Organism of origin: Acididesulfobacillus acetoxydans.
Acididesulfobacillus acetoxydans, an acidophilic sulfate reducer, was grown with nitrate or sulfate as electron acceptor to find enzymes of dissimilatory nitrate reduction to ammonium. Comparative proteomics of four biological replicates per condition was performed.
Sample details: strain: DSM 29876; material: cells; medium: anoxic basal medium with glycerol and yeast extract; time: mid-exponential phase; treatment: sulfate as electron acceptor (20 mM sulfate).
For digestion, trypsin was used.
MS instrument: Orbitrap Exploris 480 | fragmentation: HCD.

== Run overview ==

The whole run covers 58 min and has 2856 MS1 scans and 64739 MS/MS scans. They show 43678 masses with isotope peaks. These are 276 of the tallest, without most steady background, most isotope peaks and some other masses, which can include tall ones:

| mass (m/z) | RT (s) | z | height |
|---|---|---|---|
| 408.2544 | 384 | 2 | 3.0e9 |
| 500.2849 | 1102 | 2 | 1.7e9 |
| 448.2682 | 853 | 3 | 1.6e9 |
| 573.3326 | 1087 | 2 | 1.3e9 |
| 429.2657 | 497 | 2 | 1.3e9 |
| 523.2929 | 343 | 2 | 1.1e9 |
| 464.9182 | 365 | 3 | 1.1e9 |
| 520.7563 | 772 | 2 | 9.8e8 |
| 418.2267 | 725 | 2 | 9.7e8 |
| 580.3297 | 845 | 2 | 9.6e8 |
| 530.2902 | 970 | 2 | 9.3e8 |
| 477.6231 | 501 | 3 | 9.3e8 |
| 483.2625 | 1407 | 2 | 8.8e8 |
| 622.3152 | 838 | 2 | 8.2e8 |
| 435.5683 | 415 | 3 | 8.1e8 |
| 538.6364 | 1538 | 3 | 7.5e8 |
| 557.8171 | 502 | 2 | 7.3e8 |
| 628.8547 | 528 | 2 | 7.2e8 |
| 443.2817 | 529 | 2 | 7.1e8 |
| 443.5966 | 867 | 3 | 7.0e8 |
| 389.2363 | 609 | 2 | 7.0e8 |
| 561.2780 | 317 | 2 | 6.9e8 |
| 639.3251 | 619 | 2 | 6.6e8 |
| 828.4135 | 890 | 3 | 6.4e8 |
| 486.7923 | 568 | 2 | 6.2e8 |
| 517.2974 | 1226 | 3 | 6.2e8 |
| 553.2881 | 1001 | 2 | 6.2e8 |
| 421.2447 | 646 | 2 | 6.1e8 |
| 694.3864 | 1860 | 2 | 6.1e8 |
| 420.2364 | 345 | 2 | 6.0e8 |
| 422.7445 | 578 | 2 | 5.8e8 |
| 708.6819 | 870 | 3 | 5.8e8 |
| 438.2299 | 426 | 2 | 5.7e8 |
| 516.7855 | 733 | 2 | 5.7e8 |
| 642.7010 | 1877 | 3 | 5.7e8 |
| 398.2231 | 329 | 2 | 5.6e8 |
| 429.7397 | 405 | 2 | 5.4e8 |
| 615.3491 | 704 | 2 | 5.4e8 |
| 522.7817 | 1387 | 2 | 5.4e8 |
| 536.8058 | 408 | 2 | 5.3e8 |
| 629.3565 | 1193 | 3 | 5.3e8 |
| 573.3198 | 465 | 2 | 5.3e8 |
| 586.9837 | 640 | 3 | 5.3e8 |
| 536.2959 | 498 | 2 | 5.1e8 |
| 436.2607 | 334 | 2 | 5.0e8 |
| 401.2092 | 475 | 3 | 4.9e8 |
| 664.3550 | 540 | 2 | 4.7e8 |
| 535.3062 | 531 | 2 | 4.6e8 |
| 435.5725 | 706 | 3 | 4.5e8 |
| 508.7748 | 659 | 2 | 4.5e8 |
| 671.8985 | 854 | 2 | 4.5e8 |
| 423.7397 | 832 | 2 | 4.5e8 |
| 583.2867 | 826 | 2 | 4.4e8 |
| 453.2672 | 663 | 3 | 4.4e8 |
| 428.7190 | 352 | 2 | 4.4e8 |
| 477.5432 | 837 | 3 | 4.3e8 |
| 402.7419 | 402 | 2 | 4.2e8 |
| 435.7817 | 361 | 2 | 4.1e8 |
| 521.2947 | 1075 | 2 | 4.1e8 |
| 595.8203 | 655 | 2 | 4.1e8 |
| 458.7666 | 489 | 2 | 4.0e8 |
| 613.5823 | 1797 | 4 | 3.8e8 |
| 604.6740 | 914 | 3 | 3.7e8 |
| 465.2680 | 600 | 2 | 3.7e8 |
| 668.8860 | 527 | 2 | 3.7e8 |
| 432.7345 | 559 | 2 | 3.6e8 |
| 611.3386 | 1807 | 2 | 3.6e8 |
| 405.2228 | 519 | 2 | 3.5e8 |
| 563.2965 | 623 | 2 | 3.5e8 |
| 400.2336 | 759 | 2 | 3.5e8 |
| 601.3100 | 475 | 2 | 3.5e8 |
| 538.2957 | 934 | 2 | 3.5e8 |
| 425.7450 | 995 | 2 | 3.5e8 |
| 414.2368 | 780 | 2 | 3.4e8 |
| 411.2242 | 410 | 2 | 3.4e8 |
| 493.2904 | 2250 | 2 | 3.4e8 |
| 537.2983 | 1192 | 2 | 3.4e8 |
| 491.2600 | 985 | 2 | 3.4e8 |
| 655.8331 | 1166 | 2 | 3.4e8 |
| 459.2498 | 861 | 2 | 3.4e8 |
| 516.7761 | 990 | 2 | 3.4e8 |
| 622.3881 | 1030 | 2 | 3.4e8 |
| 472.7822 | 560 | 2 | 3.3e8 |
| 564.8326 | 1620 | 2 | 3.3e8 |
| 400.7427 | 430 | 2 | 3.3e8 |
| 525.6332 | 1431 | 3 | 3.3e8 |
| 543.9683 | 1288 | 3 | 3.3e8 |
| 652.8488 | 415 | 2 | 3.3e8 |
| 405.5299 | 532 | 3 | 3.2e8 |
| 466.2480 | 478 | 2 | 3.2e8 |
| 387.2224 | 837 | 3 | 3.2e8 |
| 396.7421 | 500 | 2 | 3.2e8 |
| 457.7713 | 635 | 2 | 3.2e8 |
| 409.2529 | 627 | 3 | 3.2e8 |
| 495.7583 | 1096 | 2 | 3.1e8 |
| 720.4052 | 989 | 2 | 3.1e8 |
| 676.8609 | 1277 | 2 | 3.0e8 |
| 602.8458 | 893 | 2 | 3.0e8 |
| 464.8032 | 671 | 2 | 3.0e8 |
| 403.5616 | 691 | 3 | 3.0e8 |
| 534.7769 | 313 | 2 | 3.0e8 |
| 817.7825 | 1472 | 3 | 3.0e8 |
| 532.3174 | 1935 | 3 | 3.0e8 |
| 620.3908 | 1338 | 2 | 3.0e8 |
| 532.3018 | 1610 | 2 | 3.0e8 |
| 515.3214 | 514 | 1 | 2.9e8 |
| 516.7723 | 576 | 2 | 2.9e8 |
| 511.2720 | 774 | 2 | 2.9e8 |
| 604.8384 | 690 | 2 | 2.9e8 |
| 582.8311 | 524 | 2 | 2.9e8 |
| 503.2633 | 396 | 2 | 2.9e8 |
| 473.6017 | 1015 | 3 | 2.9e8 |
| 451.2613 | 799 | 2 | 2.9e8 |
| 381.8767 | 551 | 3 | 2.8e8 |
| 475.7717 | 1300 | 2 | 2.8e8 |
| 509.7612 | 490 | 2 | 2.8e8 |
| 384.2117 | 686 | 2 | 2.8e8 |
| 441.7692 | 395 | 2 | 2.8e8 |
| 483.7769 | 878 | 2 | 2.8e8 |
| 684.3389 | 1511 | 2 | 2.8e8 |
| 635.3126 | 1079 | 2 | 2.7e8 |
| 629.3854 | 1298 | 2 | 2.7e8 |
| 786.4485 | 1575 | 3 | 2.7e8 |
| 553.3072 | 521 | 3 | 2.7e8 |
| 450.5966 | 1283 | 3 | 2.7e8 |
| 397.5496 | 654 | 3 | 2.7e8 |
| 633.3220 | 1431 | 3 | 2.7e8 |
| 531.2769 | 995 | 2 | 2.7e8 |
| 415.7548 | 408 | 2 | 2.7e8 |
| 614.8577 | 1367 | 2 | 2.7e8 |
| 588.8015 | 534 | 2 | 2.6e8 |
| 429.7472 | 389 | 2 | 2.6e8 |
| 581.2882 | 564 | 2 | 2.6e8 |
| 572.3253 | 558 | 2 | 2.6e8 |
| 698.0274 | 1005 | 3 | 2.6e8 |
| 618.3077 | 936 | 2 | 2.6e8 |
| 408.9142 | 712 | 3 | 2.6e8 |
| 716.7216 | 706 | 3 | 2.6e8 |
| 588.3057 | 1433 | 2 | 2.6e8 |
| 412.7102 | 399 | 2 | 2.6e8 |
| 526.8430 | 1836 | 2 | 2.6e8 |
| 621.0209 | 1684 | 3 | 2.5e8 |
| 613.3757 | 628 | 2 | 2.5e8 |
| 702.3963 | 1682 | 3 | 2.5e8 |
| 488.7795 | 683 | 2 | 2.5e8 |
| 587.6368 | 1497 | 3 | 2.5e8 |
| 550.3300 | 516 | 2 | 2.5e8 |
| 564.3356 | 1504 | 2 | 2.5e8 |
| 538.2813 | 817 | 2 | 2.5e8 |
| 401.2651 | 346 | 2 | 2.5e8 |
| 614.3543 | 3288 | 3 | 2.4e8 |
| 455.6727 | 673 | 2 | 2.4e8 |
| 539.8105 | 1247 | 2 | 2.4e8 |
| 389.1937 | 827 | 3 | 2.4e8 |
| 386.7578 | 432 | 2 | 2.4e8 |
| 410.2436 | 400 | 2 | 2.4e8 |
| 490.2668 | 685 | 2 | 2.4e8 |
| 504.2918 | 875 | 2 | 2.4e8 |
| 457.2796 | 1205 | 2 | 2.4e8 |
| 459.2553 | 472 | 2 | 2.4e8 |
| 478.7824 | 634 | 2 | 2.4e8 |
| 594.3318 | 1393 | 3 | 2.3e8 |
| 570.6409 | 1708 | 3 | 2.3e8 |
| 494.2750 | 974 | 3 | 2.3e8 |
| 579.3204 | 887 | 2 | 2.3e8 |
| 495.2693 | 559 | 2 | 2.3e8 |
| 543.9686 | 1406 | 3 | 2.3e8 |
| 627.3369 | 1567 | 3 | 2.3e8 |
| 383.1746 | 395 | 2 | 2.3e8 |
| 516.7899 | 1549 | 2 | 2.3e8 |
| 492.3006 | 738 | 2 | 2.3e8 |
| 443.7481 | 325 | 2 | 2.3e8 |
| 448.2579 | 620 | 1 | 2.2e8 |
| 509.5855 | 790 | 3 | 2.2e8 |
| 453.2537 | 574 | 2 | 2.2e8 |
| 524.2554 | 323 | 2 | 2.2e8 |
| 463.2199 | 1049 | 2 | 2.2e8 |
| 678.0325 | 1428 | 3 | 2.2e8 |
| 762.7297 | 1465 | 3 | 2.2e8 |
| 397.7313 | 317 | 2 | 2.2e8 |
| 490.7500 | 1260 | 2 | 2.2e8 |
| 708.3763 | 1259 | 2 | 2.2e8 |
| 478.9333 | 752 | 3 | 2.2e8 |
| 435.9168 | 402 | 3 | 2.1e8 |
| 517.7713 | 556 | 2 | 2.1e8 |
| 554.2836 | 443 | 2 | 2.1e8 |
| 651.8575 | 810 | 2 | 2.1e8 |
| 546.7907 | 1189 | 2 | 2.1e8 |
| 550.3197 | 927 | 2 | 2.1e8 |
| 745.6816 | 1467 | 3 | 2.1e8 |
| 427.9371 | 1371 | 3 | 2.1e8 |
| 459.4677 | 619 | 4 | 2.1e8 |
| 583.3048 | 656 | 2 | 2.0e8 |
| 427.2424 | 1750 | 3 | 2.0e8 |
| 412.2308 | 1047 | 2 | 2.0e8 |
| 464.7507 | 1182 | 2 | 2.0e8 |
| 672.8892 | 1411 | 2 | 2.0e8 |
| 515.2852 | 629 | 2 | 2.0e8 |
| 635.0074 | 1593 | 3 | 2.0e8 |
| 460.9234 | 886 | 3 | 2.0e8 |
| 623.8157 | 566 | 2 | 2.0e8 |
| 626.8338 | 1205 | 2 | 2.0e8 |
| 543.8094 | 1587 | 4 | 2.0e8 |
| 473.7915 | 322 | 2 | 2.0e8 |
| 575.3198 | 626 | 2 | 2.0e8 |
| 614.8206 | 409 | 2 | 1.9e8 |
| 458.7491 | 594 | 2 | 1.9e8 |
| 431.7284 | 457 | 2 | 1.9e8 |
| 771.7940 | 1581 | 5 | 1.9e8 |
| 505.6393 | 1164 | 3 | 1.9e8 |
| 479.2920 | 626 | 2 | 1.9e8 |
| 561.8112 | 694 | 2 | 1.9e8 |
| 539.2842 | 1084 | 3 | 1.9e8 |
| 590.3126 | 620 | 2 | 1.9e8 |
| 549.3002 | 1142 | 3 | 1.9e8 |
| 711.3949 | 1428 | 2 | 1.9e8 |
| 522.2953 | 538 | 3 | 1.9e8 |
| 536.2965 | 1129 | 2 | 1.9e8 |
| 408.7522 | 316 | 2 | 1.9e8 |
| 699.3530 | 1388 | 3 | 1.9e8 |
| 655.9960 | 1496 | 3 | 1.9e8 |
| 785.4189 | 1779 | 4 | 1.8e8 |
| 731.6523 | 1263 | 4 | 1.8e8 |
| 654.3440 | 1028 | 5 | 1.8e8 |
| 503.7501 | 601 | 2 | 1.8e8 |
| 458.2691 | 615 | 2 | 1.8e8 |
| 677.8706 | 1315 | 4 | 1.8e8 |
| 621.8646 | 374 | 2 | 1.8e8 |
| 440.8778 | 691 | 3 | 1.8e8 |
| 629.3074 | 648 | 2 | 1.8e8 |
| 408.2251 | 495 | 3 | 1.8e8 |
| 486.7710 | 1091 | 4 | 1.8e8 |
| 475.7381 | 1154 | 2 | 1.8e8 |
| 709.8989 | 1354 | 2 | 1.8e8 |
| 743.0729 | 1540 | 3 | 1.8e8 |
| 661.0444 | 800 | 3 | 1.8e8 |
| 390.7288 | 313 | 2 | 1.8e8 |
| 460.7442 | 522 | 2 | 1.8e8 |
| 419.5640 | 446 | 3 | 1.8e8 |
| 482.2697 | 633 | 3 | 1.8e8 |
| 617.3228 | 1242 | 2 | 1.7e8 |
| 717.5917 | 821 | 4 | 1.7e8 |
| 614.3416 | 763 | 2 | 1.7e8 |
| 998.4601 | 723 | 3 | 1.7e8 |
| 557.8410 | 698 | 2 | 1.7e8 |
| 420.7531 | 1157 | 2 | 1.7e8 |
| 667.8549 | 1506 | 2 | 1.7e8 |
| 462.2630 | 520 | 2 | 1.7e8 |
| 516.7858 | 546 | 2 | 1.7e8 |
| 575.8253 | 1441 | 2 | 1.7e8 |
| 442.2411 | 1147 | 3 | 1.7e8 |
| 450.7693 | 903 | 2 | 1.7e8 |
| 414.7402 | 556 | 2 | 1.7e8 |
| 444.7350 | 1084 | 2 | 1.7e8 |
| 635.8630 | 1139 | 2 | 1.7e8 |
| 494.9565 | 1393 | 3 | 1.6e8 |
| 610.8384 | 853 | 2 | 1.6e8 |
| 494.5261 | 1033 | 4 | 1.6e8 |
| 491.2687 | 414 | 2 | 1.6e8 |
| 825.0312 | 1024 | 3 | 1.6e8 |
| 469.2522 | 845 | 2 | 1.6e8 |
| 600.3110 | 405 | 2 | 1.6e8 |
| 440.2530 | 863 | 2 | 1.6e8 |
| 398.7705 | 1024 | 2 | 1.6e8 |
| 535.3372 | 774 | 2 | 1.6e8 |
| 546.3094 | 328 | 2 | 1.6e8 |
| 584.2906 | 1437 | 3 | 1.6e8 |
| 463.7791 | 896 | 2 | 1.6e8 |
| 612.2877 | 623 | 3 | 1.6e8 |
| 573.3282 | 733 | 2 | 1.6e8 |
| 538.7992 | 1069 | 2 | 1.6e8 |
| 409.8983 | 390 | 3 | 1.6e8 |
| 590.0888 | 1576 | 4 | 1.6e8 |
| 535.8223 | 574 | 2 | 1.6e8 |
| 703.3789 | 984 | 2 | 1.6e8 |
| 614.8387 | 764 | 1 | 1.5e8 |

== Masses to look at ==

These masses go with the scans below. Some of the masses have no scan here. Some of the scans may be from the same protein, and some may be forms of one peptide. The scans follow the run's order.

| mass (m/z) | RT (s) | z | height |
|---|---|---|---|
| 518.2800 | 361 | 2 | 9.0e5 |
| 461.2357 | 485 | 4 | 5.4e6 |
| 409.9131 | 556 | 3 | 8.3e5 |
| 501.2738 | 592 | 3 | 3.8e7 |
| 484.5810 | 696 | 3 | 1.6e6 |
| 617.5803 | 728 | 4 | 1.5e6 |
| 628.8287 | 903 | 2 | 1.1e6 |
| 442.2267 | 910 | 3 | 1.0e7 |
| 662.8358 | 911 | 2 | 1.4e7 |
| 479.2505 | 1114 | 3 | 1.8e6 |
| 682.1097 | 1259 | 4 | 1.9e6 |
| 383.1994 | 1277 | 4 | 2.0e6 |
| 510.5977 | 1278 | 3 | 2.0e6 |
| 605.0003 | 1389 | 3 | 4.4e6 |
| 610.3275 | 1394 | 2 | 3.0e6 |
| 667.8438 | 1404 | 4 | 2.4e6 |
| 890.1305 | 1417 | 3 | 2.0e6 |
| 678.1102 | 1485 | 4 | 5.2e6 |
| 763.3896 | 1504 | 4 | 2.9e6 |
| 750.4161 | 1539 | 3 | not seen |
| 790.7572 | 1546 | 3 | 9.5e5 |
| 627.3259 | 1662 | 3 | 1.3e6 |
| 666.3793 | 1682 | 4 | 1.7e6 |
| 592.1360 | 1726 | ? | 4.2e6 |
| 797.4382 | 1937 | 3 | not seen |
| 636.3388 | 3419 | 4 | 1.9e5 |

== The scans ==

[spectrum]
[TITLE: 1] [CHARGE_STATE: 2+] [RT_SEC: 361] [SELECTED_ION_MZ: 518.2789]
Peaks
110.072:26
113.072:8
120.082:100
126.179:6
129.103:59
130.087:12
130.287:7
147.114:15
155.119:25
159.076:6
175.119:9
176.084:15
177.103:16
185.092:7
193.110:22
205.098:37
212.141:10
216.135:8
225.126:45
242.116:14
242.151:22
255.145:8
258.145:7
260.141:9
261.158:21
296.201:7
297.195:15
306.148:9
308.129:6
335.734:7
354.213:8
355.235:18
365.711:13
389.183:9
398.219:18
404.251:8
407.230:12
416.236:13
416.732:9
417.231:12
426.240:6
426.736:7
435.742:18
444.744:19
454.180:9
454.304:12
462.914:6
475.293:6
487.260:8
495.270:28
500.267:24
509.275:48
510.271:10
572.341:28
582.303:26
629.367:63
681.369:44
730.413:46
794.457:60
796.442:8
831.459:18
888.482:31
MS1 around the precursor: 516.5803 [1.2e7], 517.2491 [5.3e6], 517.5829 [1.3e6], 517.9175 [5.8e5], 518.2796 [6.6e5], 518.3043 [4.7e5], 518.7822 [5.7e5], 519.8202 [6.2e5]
Putative peptide: FGTTGPAKEK 99%
Ion assignments: 120.082: immonium F, 629.367: y6, 129.103: y1-H2O, 509.275: p-H2O++, 730.413: y7, 205.098: b2, 888.482: y9, 572.341: y5, 444.744: y9++, 831.459: y8, 435.742: y9-H2O++, 177.103: a2, 147.114: y1, 297.195: PAK internal, 416.236: y8++, 365.711: y7++, 407.230: y8-H2O++, 130.087: y1-NH3, 306.148: b3, 389.183: b4-H2O, 404.251: y3, 354.213: GPAK internal, 258.145: y2-H2O, 475.293: y4, 426.240: PAKE internal, 159.076: GT internal

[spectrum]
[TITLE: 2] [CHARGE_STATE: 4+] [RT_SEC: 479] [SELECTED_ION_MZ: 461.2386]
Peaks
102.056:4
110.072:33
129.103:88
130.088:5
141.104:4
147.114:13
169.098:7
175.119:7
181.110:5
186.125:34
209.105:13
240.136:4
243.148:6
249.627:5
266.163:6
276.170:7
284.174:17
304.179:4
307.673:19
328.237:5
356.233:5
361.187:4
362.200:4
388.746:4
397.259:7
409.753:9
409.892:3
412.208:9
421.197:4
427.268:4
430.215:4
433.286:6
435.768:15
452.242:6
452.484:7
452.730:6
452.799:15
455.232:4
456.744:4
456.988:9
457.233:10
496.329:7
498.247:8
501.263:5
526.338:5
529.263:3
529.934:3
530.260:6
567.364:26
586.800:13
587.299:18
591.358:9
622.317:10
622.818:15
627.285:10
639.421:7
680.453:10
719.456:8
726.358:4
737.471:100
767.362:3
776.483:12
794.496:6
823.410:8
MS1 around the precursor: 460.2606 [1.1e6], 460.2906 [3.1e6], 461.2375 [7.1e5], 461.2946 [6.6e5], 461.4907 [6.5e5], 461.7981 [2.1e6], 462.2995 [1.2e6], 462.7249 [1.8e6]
Putative peptide: QKGPAHTDALPVEHEGR 90%
Ion assignments: 110.072: immonium H, 627.285: y5, 412.208: y7++, 456.988: p-NH3++++, 823.410: y7, 498.247: y4, 175.119: y1, 501.263: b10-H2O++, 249.627: y4++, 456.744: p-H2O++++, 361.187: y3, 726.358: y6, 102.056: immonium E, 240.136: b2-NH3, 529.263: y15+++
Apparently also in the isolation window: GKGLAVLHK/2 at m/z 461.80, with 147.114: y1, 186.125: b2, 243.148: b3, 284.174: y2, 356.233: b4, 397.259: y3, 427.268: b5, 496.329: y4, 526.338: b6, 567.364: y5, 639.421: b7, 680.453: y6, 737.471: y7, 776.483: b8

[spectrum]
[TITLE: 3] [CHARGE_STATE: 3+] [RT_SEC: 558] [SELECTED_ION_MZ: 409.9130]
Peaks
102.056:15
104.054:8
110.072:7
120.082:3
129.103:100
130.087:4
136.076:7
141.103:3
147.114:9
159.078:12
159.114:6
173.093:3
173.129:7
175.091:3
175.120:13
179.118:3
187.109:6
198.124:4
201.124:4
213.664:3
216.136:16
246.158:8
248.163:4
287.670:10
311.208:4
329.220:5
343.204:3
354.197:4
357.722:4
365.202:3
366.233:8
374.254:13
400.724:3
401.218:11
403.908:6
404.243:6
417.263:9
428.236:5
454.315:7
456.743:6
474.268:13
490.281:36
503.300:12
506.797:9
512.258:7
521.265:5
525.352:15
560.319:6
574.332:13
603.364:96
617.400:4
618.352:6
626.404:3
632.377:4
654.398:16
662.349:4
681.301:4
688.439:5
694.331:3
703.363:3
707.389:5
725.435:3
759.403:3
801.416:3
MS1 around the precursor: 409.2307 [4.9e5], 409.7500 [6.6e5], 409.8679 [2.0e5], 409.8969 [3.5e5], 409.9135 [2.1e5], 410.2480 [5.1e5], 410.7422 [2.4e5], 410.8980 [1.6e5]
Putative peptide: IRALAEAEKAR 99%
Ion assignments: 654.398: b6, 102.056: immonium E, 525.352: b5, 574.332: y5, 374.254: y3, 175.120: y1, 503.300: y4, 287.670: y5++, 246.158: y2, 454.315: b4, 404.243: p-NH3+++, 403.908: p-H2O+++, 725.435: b7, 626.404: a6, 179.118: y3-NH3++, 703.363: y6

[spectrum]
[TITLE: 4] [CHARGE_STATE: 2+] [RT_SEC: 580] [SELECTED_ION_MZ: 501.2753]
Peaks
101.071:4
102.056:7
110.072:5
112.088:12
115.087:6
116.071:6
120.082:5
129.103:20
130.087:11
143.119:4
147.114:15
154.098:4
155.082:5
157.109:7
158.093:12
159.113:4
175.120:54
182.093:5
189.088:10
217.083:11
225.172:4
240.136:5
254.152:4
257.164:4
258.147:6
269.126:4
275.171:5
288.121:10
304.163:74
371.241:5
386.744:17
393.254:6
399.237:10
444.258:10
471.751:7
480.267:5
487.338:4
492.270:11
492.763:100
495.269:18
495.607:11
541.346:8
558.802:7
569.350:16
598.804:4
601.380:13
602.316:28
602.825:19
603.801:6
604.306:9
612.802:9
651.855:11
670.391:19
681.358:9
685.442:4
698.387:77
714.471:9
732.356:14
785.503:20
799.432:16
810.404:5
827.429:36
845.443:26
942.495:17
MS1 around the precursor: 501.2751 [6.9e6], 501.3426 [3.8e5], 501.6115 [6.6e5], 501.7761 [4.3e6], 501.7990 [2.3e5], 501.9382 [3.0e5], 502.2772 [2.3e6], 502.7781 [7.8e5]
Putative peptide: RLEGLEER 99%
Ion assignments: 492.763: p-NH3++, 698.387: b6, 304.163: y2, 175.120: y1, 827.429: b7, 845.443: y7, 670.391: a6, 799.432: a7, 569.350: b5, 732.356: y6, 112.088: immonium R-NH3, 158.093: y1-NH3, 492.270: p-H2O++, 399.237: b3, 681.358: b6-NH3, 541.346: a5, 102.056: immonium E, 157.109: y1-H2O, 810.404: b7-NH3, 371.241: a3

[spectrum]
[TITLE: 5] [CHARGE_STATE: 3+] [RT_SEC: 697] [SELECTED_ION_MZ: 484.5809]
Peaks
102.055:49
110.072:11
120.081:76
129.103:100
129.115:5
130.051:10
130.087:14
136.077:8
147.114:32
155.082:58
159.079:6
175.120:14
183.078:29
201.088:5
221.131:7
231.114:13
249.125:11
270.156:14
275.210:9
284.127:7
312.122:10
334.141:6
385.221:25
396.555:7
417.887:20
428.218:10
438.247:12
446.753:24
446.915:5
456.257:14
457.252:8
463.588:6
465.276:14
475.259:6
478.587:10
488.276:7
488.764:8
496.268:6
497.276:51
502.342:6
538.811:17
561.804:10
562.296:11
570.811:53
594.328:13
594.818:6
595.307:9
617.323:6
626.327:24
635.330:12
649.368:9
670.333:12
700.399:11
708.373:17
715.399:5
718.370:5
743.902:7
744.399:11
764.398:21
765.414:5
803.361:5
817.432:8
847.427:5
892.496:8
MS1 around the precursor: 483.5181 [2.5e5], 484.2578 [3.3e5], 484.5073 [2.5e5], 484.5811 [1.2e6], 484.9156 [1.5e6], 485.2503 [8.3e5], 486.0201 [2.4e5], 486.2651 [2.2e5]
Putative peptide: [Gln->pyro-Glu]-QAEFTKDM[Oxidation]NLKK 99%
Ion assignments: 129.103: y1-H2O, 120.081: immonium F, 155.082: a2, 570.811: y9++, 497.276: y8++, 102.055: immonium E, 147.114: y1, 183.078: b2, 446.753: y7++, 626.327: y10-H2O++, 764.398: y6, 538.811: y9-CH4SO++, 130.087: y1-NH3, 465.276: y8-CH4SO++, 231.114: FT-H2O internal, 635.330: y10++, 562.296: y9-NH3++, 249.125: FT internal, 700.399: y6-CH4SO, 312.122: b3, 561.804: y9-H2O++, 275.210: y2, 649.368: y5, 488.764: y8-NH3++, 892.496: y7, 284.127: a3, 221.131: FT-CO internal, 488.276: y8-H2O++, 502.342: y4, 201.088: AE internal, 803.361: b7

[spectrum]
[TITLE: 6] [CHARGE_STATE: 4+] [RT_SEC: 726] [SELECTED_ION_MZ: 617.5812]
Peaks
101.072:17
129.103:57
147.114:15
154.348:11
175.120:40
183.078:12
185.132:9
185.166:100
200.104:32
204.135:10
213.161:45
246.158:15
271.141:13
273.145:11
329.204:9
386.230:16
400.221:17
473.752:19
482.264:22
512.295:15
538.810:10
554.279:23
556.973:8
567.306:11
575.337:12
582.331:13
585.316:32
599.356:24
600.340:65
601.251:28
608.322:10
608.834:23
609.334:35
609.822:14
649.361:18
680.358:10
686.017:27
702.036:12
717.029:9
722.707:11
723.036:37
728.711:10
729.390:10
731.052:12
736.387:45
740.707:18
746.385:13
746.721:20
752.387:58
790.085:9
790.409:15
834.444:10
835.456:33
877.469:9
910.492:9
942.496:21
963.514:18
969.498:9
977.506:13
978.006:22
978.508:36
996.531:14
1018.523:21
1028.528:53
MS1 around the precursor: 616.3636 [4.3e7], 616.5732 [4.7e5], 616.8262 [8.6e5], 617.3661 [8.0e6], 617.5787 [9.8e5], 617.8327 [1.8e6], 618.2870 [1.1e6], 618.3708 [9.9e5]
Putative peptide: VLAQTASEAKQAEFTKDM[Oxidation]NLKK 90%
Ion assignments: 185.166: a2, 752.387: y20+++, 129.103: y1-H2O, 1028.528: y18++, 213.161: b2, 978.508: y17++ M+1, 686.017: y18+++, 978.006: y17++, 942.496: y16++, 649.361: y5, 101.072: immonium Q, 790.409: y13-NH3++, 147.114: y1, 996.531: y18-CH4SO++, 746.385: y6-H2O, 567.306: b6-NH3, 728.711: y19+++, 834.444: y14++, 910.492: y16-CH4SO++, 790.085: y21+++, 969.498: y17-NH3++

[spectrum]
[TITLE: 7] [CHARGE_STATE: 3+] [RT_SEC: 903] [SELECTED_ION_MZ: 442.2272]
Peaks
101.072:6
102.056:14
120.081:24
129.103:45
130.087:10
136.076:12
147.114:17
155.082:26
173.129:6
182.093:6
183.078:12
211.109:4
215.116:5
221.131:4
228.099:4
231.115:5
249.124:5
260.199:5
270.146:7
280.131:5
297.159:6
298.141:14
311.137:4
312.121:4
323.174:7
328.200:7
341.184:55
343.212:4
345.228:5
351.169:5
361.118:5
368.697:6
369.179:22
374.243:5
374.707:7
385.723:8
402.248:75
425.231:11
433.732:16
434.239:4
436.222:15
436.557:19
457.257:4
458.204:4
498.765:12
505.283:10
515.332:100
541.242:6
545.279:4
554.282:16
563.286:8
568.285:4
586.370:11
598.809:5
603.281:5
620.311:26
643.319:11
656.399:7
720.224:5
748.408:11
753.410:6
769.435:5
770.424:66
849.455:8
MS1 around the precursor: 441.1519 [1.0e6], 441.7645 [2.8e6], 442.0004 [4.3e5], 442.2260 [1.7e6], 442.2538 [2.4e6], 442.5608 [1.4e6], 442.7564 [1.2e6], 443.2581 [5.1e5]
Putative peptide: QAEFTKDMNLK 99%
Ion assignments: 129.103: y1-H2O, 620.311: y5, 120.081: immonium F, 436.557: p-H2O+++ M+1, 147.114: y1, 554.282: y9-H2O++, 436.222: p-H2O+++, 102.056: immonium E, 498.765: y8++, 183.078: b2-NH3, 748.408: y6, 425.231: y7++, 130.087: y1-NH3, 505.283: y4, 849.455: y7, 563.286: y9++, 374.707: y6++, 182.093: b2-H2O, 101.072: a1, 260.199: y2, 598.809: y10++, 603.281: y5-NH3, 361.118: DMN internal, 374.243: y3, 458.204: b4-H2O, 311.137: b3-H2O, 312.121: b3-NH3

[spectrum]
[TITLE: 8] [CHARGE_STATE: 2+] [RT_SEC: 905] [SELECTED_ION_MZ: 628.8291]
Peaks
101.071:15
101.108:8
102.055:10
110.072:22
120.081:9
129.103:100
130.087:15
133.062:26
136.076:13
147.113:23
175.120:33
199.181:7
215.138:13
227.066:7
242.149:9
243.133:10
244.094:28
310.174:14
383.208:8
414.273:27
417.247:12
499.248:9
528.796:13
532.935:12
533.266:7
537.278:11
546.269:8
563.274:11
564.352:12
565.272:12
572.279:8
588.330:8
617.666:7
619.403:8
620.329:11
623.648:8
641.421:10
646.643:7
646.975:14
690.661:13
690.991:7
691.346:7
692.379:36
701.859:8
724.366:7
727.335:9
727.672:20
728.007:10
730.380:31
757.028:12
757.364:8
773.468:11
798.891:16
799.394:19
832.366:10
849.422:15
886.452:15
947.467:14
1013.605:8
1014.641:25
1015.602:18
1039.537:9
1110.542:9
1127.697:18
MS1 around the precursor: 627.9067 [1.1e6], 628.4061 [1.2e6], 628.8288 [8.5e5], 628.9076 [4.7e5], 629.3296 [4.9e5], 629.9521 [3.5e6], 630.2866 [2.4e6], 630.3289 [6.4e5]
Putative peptide: LEQGHPWVYK 99%
Ion assignments: 129.103: y1-H2O, 692.379: y5, 147.113: y1, 110.072: immonium H, 101.071: immonium Q, 130.087: y1-NH3, 886.452: y7, 310.174: y2, 947.467: b8, 215.138: a2, 136.076: immonium Y, 565.272: b5, 537.278: a5, 563.274: y9-H2O++, 102.055: immonium E, 243.133: b2, 1110.542: b9, 499.248: y8-NH3++, 546.269: PWVY internal, 572.279: y9++, 383.208: PWV internal, 101.108: immonium K

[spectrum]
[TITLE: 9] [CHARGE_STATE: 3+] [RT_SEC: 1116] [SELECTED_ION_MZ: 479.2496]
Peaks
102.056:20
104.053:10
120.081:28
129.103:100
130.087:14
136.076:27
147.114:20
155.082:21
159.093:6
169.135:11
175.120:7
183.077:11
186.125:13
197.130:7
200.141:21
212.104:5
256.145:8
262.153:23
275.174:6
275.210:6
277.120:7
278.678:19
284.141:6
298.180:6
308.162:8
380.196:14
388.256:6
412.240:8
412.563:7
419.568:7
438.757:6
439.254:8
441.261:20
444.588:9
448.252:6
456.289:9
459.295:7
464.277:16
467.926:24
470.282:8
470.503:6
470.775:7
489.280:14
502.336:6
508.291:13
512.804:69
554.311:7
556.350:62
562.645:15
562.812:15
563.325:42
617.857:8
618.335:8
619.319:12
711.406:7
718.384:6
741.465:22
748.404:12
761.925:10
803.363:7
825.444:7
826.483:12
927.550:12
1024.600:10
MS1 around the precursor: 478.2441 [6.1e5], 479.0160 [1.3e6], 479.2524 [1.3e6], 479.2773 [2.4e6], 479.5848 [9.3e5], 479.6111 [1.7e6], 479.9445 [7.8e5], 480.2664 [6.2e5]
Against scan 5, the neutral mass is about 15.99 Da lighter. The peaks in common include that scan's b2, b7, y1, y2 and y4. Shifted by that mass, divided by the ion's charge: scan 5's y6 to 748.404, y7++ to 438.757, y8++ to 489.280, y9++ to 562.812.
Putative peptide: [Gln->pyro-Glu]-QAEFTKDMNLKK 99%
Ion assignments: 129.103: y1-H2O, 120.081: immonium F, 155.082: a2, 147.114: y1, 102.056: immonium E, 562.812: y9++, 489.280: y8++, 130.087: y1-NH3, 748.404: y6, 183.077: b2, 104.053: immonium M, 618.335: y10-H2O++, 803.363: b7, 502.336: y4, 438.757: y7++, 275.210: y2
Apparently also in the isolation window: NPVTPWGKPALGAK/3 at m/z 479.27, with 212.104: b2, 275.174: y3, 388.256: y4, 459.295: y5, 556.350: y6, 741.465: y8, 927.550: y9, 1024.600: y10

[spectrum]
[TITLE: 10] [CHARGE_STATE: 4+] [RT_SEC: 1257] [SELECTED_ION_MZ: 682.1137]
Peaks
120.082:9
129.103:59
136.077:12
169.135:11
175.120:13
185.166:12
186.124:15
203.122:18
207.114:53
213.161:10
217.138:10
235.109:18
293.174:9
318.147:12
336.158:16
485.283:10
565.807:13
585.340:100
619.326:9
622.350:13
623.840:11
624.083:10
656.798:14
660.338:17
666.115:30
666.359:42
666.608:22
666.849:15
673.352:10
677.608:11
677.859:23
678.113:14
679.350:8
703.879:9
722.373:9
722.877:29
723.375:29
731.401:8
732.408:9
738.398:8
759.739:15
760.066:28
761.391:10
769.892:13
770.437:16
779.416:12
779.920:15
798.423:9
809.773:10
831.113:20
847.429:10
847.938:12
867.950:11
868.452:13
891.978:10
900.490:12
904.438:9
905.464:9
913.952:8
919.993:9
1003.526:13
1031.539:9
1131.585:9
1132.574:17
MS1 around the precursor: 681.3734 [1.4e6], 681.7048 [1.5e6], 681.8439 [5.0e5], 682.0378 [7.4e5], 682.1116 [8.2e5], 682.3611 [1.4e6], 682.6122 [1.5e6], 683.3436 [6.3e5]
Putative peptide: SFTIKNVKDGNDYIVNM[Oxidation]GKPEIAR 99%
Ion assignments: 585.340: y5, 207.114: a2, 677.859: p-NH3++++, 831.113: y22+++, 235.109: b2, 660.338: b12++, 336.158: b3, 759.739: y20+++, 186.124: GK internal, 678.113: p-NH3++++ M+1, 565.807: y10++, 175.120: y1, 622.350: y11++, 136.077: immonium Y, 185.166: IV-CO internal, 847.938: b15++, 318.147: b3-H2O, 677.608: p-H2O++++, 213.161: IV internal, 761.391: y13++, 1031.539: y9, 798.423: b14++, 703.879: y12++, 120.082: immonium F, 904.438: y16++, 293.174: y5++

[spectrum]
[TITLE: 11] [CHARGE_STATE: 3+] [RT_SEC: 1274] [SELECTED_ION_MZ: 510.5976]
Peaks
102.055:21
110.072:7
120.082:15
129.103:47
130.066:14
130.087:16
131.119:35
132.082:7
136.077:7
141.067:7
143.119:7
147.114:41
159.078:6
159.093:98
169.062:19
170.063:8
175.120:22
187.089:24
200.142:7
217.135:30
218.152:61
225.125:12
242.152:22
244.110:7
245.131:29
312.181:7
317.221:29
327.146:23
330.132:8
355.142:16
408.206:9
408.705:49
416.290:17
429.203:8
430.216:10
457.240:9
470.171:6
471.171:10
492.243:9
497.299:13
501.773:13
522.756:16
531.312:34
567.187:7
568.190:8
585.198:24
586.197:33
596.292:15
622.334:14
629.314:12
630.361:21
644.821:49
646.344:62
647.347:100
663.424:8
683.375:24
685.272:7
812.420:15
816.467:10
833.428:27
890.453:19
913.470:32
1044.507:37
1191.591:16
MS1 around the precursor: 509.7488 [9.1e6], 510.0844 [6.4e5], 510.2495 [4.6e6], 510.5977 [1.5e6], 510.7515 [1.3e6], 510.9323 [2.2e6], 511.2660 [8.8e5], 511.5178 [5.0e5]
Putative peptide: LQPFMTEWGHKR 99%
Ion assignments: 159.093: immonium W, 644.821: y10++, 1044.507: y8, 913.470: y7, 683.375: y5, 242.152: b2, 175.120: y1, 102.055: immonium E, 522.756: y8++, 1191.591: y9, 596.292: y9++, 812.420: y6, 120.082: immonium F, 497.299: y4, 225.125: b2-NH3, 430.216: y10+++, 457.240: y7++, 110.072: immonium H

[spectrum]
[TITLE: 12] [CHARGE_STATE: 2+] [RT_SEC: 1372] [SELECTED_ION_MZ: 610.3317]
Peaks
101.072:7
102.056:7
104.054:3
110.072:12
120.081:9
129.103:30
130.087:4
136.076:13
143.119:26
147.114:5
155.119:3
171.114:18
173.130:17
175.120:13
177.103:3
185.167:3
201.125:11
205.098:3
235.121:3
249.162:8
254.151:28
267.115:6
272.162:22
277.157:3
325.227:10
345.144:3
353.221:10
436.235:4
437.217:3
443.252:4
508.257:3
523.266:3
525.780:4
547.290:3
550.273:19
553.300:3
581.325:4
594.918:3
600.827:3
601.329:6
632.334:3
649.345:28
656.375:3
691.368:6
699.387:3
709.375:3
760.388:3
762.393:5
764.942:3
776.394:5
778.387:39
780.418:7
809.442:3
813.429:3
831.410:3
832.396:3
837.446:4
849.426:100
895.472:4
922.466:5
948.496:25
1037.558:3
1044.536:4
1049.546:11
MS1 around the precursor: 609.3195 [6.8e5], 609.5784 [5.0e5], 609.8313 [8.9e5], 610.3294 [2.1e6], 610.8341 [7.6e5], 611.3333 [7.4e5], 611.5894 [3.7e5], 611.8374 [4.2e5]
Putative peptide: GLTVAEVNGGFR 99%
Ion assignments: 849.426: y8, 778.387: y7, 254.151: b3-H2O, 649.345: y6, 143.119: a2, 948.496: y9, 272.162: b3, 550.273: y5, 171.114: b2, 173.130: TV-CO internal, 175.120: y1, 1049.546: y10, 201.125: TV internal, 353.221: b4-H2O, 120.081: immonium F, 102.056: immonium E, 601.329: p-H2O++, 436.235: y4, 177.103: GF-CO internal, 205.098: GF internal, 553.300: b6-H2O, 832.396: y8-NH3, 831.410: y8-H2O

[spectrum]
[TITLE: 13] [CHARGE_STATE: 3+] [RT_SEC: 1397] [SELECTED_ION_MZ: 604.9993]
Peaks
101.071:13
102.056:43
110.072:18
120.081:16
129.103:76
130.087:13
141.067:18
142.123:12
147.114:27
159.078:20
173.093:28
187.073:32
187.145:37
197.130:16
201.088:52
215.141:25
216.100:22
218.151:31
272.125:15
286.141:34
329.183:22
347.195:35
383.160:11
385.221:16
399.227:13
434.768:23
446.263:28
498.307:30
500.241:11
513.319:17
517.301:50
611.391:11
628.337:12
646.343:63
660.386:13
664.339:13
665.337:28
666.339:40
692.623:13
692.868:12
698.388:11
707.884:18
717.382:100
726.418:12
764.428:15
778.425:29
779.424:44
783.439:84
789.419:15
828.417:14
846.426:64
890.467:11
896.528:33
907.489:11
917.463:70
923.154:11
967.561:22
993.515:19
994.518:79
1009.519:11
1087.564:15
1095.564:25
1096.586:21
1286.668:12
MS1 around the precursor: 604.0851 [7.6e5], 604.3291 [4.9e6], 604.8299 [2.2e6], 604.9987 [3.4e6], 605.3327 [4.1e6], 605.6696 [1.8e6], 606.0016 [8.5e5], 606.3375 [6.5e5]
Putative peptide: ADVLKAQGLAEAEAVEAK 99%
Ion assignments: 717.382: y7, 783.439: b8, 129.103: y1-H2O, 917.463: y9, 846.426: y8, 646.343: y6, 201.088: AE internal, 517.301: y5, 102.056: immonium E, 347.195: y3, 286.141: b3, 896.528: b9, 187.073: b2, 218.151: y2, 173.093: AE-CO internal, 446.263: y4, 147.114: y1, 329.183: y3-H2O, 967.561: b10, 159.078: a2, 707.884: y14++, 385.221: KAQG internal, 1087.564: y11, 272.125: AEA internal, 764.428: y15++, 789.419: b16-H2O++, 828.417: y8-H2O, 101.071: immonium Q, 399.227: b4, 130.087: y1-NH3, 1286.668: y13, 726.418: b7, 628.337: y6-H2O

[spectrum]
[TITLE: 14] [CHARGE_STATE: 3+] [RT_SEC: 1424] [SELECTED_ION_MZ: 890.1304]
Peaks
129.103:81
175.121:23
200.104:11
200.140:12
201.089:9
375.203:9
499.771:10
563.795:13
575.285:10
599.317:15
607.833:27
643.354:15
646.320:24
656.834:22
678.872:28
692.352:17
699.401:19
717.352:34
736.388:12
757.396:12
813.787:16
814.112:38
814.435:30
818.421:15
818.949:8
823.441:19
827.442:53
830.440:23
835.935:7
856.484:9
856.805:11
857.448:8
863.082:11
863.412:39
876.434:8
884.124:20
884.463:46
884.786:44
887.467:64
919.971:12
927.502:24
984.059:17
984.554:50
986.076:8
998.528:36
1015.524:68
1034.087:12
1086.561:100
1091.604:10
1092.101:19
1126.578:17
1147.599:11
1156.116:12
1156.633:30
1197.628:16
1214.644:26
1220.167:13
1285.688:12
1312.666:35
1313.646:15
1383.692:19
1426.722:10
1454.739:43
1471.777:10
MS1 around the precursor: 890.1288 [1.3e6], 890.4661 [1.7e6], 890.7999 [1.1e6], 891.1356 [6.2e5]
Putative peptide: AEALRSEGLAQADAAKAQGLAAAEAER 99%
Ion assignments: 1086.561: y11, 1015.524: y10, 887.467: y9, 827.442: b17++, 884.463: p-NH3+++, 1454.739: b15, 998.528: b10, 1312.666: b13, 717.352: y7, 678.872: y14++, 607.833: y12++, 1214.644: y12, 927.502: b9, 646.320: y6, 175.121: y1, 830.440: y8, 656.834: b13++, 884.124: p-H2O+++, 1383.692: b14, 823.441: y25+++, 1126.578: b11, 692.352: b14++, 1197.628: b12, 643.354: y13++, 818.421: b17-H2O++, 599.317: b12++, 563.795: b11++, 757.396: b7, 919.971: b19++, 200.140: AK internal, 736.388: y15++, 1285.688: y13, 1147.599: b24++, 200.104: AQ internal, 575.285: y5, 499.771: b10++, 1471.777: y15, 201.089: b2, 375.203: y3, 835.935: y17++

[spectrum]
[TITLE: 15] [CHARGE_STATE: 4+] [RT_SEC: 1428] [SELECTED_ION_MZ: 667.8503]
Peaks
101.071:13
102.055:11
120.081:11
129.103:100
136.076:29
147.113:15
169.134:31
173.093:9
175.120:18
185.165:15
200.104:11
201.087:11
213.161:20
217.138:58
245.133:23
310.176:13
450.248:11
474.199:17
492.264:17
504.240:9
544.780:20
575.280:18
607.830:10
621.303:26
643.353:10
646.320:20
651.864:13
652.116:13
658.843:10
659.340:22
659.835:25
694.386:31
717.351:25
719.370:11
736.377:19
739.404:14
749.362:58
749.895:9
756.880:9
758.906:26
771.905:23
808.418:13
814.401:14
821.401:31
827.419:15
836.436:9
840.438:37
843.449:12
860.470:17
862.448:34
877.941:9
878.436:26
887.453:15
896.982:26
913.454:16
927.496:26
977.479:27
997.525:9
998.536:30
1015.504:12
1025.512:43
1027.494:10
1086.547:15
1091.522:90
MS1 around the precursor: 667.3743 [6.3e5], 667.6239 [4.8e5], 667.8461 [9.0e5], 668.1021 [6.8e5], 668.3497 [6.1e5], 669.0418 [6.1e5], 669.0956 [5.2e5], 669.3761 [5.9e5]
Same neutral mass as scan 14, in a different charge state and at about the same time. Recurring here: that scan's y6, y7, y9, y10, y11, y12++, y13++ and y15++.
Putative peptide: AEALRSEGLAQADAAKAQGLAAAEAER 99%
Ion assignments: 862.448: y18-H2O++, 998.536: b10, 927.496: b9, 717.351: y7, 771.905: y16++, 646.320: y6, 736.377: y15++, 575.280: y5, 175.120: y1, 1086.547: y11, 887.453: y9, 827.419: b17++, 814.401: b8, 101.071: immonium Q, 1015.504: y10, 201.087: b2, 102.055: immonium E, 607.830: y12++, 643.353: y13++, 173.093: a2, 504.240: y4, 997.525: y10-H2O

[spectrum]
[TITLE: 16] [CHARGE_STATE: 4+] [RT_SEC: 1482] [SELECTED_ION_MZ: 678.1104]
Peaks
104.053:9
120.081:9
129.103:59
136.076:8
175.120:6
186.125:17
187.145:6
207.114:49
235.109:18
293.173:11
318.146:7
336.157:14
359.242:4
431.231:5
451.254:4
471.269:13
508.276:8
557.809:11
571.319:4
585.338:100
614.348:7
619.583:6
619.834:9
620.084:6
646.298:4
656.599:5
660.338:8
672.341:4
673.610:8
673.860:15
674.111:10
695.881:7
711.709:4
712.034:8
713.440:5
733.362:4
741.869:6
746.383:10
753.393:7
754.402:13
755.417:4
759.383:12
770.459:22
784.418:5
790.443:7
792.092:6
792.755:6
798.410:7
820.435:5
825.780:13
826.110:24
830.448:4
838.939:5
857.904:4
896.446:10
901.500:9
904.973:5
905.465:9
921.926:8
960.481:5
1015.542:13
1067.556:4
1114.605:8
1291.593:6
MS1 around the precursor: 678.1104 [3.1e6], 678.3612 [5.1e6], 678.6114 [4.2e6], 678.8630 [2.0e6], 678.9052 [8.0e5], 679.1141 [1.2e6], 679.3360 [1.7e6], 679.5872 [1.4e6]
Relative to scan 10, the neutral mass is about 16.01 Da lighter. Recurring here: that scan's b2, b3, b12++, b14++, y1, y5 and y5++. Moved by the same mass, divided by the ion's charge: scan 10's y9 to 1015.542, y10++ to 557.809, y11++ to 614.348, y12++ to 695.881, y13++ to 753.393.
Putative peptide: SFTIKNVKDGNDYIVNMGKPEIAR 99%
Ion assignments: 585.338: y5, 207.114: a2, 826.110: y22+++ M+1, 770.459: y7, 235.109: b2, 186.125: GK internal, 673.860: p-NH3++++, 336.157: b3, 1015.542: y9, 754.402: y20+++, 825.780: y22+++, 557.809: y10++, 293.173: y5++, 896.446: y16++, 674.111: p-NH3++++ M+1, 619.834: y22++++ M+1, 104.053: immonium M, 120.081: immonium F, 901.500: y8, 660.338: b12++, 508.276: y9++, 1114.605: y10, 673.610: p-H2O++++, 136.076: immonium Y, 798.410: b14++, 790.443: b7, 614.348: y11++, 753.393: y13++, 318.146: b3-H2O, 695.881: y12++, 175.120: y1, 620.084: y22++++ M+2, 792.092: y21+++, 741.869: b13++, 619.583: y22++++, 838.939: y15++, 904.973: b16++, 713.440: y6, 431.231: b4-H2O, 960.481: y17++, 359.242: y3, 711.709: y19+++, 451.254: y8++, 733.362: b13-NH3++

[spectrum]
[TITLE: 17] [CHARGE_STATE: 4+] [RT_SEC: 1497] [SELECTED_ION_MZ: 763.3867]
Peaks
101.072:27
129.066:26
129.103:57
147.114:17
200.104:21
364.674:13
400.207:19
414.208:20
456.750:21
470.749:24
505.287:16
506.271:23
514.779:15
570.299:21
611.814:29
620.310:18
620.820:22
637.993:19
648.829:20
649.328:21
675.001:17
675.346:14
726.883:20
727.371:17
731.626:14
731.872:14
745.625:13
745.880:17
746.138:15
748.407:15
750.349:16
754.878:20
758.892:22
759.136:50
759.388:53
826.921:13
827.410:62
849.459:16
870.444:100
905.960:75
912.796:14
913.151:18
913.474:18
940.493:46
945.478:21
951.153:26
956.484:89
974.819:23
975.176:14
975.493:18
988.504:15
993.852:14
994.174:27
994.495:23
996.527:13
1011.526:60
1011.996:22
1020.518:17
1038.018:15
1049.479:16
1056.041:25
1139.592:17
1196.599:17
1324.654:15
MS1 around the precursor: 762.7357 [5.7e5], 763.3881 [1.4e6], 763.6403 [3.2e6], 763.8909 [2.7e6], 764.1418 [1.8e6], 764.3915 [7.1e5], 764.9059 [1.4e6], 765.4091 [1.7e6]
Compared with scan 7, the neutral mass is about 1725.86 Da heavier. The peaks in common include scan 7's y1, y4, y5, y6 and y7.
Putative peptide: AGADQERVLAQTASEAKQAEFTKDMNLK 99%
Ion assignments: 870.444: y15++, 956.484: y17++, 905.960: y16++, 827.410: b8, 1011.526: b10, 129.103: y1-H2O, 759.388: p-NH3++++ M+1, 759.136: p-NH3++++, 940.493: b9, 611.814: b12-H2O++, 101.072: a2, 951.153: y25+++, 129.066: b2, 1056.041: y19++, 470.749: b9++, 994.495: b10-NH3, 974.819: y26+++, 506.271: b10++, 758.892: p-H2O++++, 1011.996: y18-NH3++, 620.820: b12++, 200.104: b3, 570.299: b11++, 414.208: b8++, 726.883: y12++, 637.993: y17+++, 620.310: y5, 1196.599: y10, 1139.592: b11, 1020.518: y18++, 147.114: y1, 849.459: y7, 505.287: y4, 748.407: y6, 1324.654: y11, 993.852: y27+++, 912.796: y24+++, 364.674: b7++, 826.921: y14++, 996.527: y8

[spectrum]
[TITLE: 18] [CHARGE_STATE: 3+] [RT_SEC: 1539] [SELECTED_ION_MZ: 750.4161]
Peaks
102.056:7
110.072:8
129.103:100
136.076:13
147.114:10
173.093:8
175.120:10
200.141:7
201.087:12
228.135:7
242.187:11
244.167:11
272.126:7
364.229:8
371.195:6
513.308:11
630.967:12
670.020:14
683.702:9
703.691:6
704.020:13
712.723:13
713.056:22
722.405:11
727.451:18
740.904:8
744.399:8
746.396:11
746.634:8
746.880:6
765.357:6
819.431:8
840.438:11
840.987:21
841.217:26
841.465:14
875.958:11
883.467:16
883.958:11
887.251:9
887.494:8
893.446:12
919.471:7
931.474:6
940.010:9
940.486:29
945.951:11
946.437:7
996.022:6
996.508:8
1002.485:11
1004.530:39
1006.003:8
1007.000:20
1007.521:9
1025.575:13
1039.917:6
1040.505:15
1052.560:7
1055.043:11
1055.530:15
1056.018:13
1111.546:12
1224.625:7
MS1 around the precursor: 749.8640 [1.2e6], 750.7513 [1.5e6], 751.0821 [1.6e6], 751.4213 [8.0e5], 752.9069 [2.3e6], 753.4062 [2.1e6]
Putative peptide: IKKEAAIAEAIAFKETEMQK 99%
Ion assignments: 129.103: y1-H2O, 1004.530: y18++, 940.486: y17++, 713.056: y19+++ M+1, 1040.505: y8, 670.020: y18+++, 712.723: y19+++, 1111.546: y9, 893.446: y7, 840.438: y15++, 242.187: b2, 875.958: y16++, 513.308: b10++, 147.114: y1, 744.399: p-H2O+++, 102.056: immonium E, 272.126: EAA internal, 1224.625: y10, 765.357: y6, 996.022: y18-NH3++, 931.474: y17-H2O++

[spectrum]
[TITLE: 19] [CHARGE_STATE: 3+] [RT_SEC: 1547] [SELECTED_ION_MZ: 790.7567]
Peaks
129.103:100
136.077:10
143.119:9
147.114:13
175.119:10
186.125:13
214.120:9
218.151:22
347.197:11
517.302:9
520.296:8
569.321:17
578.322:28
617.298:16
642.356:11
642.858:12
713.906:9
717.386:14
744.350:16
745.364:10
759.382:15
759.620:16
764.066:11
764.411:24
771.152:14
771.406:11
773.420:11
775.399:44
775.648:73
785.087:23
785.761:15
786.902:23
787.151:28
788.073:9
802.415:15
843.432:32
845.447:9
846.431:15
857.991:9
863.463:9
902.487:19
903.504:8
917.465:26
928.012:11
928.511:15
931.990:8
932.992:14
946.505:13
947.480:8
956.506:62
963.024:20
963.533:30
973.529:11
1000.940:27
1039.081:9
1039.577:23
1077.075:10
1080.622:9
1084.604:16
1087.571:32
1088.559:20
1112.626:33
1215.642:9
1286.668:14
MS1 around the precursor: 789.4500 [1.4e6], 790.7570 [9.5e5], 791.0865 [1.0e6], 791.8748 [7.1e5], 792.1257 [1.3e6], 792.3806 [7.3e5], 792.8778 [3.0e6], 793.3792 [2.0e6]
Against scan 13, this peptide measures about 557.27 Da heavier. Shared peaks include that scan's y2, y3, y5, y7, y8, y9, y11 and y13. Moved by the same mass: scan 13's b2 to 744.350 (b8 here), b3 to 843.432 (b9 here), b4 to 956.506 (b10 here).
Putative peptide: AAGMARADVLKAQGLAEAEAVEAK 99%
Ion assignments: 129.103: y1-H2O, 956.506: b10, 843.432: b9, 1087.571: y11, 578.322: b12++, 917.465: y9, 785.087: p-NH3+++, 218.151: y2, 569.321: b12-H2O++, 744.350: b8, 1084.604: b11, 928.511: a10, 846.431: y8, 1286.668: y13, 717.386: y7, 147.114: y1, 642.858: b13++ M+1, 347.197: y3, 642.356: b13++, 1077.075: b22++, 1215.642: y12, 517.302: y5

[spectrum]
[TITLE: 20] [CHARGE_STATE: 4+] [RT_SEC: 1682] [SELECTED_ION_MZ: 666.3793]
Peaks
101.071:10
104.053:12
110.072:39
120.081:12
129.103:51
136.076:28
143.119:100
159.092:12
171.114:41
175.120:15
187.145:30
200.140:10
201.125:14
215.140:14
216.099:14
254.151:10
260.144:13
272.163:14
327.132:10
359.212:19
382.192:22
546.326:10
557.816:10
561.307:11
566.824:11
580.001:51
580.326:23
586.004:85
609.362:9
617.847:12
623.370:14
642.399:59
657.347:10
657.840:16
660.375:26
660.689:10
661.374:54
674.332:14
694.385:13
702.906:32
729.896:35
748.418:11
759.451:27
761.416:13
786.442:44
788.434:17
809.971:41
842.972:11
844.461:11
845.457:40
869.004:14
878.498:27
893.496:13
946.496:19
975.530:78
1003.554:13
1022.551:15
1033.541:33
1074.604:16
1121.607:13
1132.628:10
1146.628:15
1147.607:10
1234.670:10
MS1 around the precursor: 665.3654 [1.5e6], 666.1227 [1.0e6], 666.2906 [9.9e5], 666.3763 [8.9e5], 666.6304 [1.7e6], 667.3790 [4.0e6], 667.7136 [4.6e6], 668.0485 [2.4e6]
Putative peptide: AVTLPLEHVDKITVLSTGGANTGLQK 90%
Ion assignments: 143.119: a2, 129.103: y1-H2O, 171.114: b2, 845.457: y9, 110.072: immonium H, 1033.541: y11, 660.375: y6, 946.496: y10, 788.434: y8, 1146.628: y12, 216.099: TGG internal, 272.163: b3, 842.972: y17-H2O++, 254.151: b3-H2O, 546.326: y5, 101.071: immonium Q

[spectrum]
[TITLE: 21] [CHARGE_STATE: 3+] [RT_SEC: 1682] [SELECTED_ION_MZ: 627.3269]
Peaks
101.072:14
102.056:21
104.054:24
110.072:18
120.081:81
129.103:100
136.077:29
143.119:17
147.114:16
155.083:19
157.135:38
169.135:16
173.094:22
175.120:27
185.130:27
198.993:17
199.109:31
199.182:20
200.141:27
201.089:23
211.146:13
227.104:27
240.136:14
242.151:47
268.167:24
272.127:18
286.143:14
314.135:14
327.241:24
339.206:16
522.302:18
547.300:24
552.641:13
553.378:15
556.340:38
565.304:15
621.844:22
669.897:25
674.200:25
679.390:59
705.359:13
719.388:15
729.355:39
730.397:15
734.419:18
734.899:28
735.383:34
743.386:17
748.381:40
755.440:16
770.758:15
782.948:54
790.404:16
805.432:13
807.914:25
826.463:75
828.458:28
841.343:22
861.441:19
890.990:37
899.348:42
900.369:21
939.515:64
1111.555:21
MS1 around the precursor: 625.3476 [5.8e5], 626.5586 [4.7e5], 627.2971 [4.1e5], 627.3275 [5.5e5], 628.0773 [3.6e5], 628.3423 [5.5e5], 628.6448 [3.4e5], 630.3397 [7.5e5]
Putative peptide: EAAIAEAIAFKETEMQK 90%
Ion assignments: 129.103: y1-H2O, 120.081: immonium F, 748.381: y13++, 104.054: immonium M, 201.089: b2, 173.094: a2, 1111.555: y9, 102.056: a1, 272.127: b3, 147.114: y1, 101.072: immonium Q

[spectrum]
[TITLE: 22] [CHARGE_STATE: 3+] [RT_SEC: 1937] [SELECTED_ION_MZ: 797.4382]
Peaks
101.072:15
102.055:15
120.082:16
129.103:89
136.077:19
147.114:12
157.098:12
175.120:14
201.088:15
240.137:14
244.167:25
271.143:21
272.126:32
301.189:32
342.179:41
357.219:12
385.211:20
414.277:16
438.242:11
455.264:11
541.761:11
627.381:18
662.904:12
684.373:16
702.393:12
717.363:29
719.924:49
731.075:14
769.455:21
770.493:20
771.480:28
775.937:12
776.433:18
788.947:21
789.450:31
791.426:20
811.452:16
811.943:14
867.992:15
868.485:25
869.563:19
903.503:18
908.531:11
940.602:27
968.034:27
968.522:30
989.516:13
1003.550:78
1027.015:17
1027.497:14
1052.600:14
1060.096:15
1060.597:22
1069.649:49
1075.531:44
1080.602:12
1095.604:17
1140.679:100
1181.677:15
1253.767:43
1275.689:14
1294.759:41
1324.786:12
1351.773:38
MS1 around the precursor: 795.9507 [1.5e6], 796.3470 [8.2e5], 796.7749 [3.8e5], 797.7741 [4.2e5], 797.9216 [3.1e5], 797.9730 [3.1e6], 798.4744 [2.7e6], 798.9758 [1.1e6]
Relative to scan 21, this peptide measures about 510.33 Da heavier. Shared peaks include scan 21's b2 and b3. Shifted by that mass, divided by the ion's charge: that scan's y13++ to 1003.550 (y18++ here).
Putative peptide: EAAIAEAIAFKETEMQKAVALR 99%
Ion assignments: 1003.550: y18++, 272.126: b3, 968.034: y17++, 1060.597: y19++ M+1, 791.426: p-H2O+++, 385.211: b4, 776.433: y13++ M+1, 903.503: y16++, 1095.604: y20++, 120.082: immonium F, 811.452: y14++, 201.088: b2, 102.055: a1, 867.992: y15++, 1060.096: y19++, 101.072: immonium Q, 175.120: y1, 1275.689: y11, 702.393: y12++, 775.937: y13++, 357.219: a4, 438.242: b5-H2O

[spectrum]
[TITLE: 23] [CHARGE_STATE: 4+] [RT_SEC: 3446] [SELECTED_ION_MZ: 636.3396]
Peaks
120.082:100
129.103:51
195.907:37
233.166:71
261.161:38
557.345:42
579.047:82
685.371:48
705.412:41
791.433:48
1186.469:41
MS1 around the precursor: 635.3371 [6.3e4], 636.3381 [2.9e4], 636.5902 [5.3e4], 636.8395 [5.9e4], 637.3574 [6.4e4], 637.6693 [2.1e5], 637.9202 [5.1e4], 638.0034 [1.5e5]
Putative peptide: unidentified

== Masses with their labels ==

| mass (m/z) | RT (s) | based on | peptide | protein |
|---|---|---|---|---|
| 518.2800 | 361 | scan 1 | FGTTGPAKEK | RNA polymerase sigma factor 54 interaction domain protein (A0A8S0W7C9) |
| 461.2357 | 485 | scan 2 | QKGPAHTDALPVEHEGR | Six-hairpin glycosidase (A0A8S0W3K3) |
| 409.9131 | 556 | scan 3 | IRALAEAEKAR | Flotillin, C-terminal domain protein (A0A8S0WWC2) |
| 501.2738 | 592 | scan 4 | RLEGLEER | PUA domain protein (A0A8S0W341) |
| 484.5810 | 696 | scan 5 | [Gln->pyro-Glu]-QAEFTKDM[Oxidation]NLKK | Flotillin, C-terminal domain protein (A0A8S0WWC2) |
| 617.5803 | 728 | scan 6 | VLAQTASEAKQAEFTKDM[Oxidation]NLKK | Flotillin, C-terminal domain protein (A0A8S0WWC2) |
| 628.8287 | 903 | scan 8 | LEQGHPWVYK | PUA domain protein (A0A8S0W341) |
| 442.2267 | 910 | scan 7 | QAEFTKDMNLK | Flotillin, C-terminal domain protein (A0A8S0WWC2) |
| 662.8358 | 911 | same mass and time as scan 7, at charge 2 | QAEFTKDMNLK | Flotillin, C-terminal domain protein (A0A8S0WWC2) |
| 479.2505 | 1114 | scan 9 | [Gln->pyro-Glu]-QAEFTKDMNLKK | Flotillin, C-terminal domain protein (A0A8S0WWC2) |
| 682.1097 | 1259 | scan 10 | SFTIKNVKDGNDYIVNM[Oxidation]GKPEIAR | Flotillin, C-terminal domain protein (A0A8S0WWC2) |
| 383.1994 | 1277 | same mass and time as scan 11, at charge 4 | LQPFMTEWGHKR | PUA domain protein (A0A8S0W341) |
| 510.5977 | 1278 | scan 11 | LQPFMTEWGHKR | PUA domain protein (A0A8S0W341) |
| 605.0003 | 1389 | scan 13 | ADVLKAQGLAEAEAVEAK | Flotillin, C-terminal domain protein (A0A8S0WWC2) |
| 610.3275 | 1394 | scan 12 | GLTVAEVNGGFR | scpB |
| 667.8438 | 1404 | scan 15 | AEALRSEGLAQADAAKAQGLAAAEAER | Flotillin, C-terminal domain protein (A0A8S0WWC2) |
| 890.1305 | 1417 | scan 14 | AEALRSEGLAQADAAKAQGLAAAEAER | Flotillin, C-terminal domain protein (A0A8S0WWC2) |
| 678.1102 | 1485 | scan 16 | SFTIKNVKDGNDYIVNMGKPEIAR | Flotillin, C-terminal domain protein (A0A8S0WWC2) |
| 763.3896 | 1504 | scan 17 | AGADQERVLAQTASEAKQAEFTKDMNLK | Flotillin, C-terminal domain protein (A0A8S0WWC2) |
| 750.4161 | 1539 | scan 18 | IKKEAAIAEAIAFKETEMQK | Flotillin, C-terminal domain protein (A0A8S0WWC2) |
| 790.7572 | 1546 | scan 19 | AAGMARADVLKAQGLAEAEAVEAK | Flotillin, C-terminal domain protein (A0A8S0WWC2) |
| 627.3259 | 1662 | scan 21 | EAAIAEAIAFKETEMQK | Flotillin, C-terminal domain protein (A0A8S0WWC2) |
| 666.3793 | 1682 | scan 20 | AVTLPLEHVDKITVLSTGGANTGLQK | Flotillin, C-terminal domain protein (A0A8S0WWC2) |
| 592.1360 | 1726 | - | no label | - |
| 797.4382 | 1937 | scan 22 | EAAIAEAIAFKETEMQKAVALR | Flotillin, C-terminal domain protein (A0A8S0WWC2) |
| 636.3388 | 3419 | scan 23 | no label | - |

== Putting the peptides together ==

- Scans 3, 5, 6, 7, 9, 10, 13, 14, 15, 16, 17, 18, 19, 20, 21 and 22: 13 peptides of Flotillin, C-terminal domain protein (DEACI_0823, A0A8S0WWC2). These scans cover residues 172-220, 227-255, 329-339, 348-398 and 424-449 of its 504 residues.
- Scans 4, 8 and 11: 3 peptides of PUA domain protein (DEACI_1932, A0A8S0W341). These scans cover residues 15-24, 161-168 and 212-223 of its 425 residues.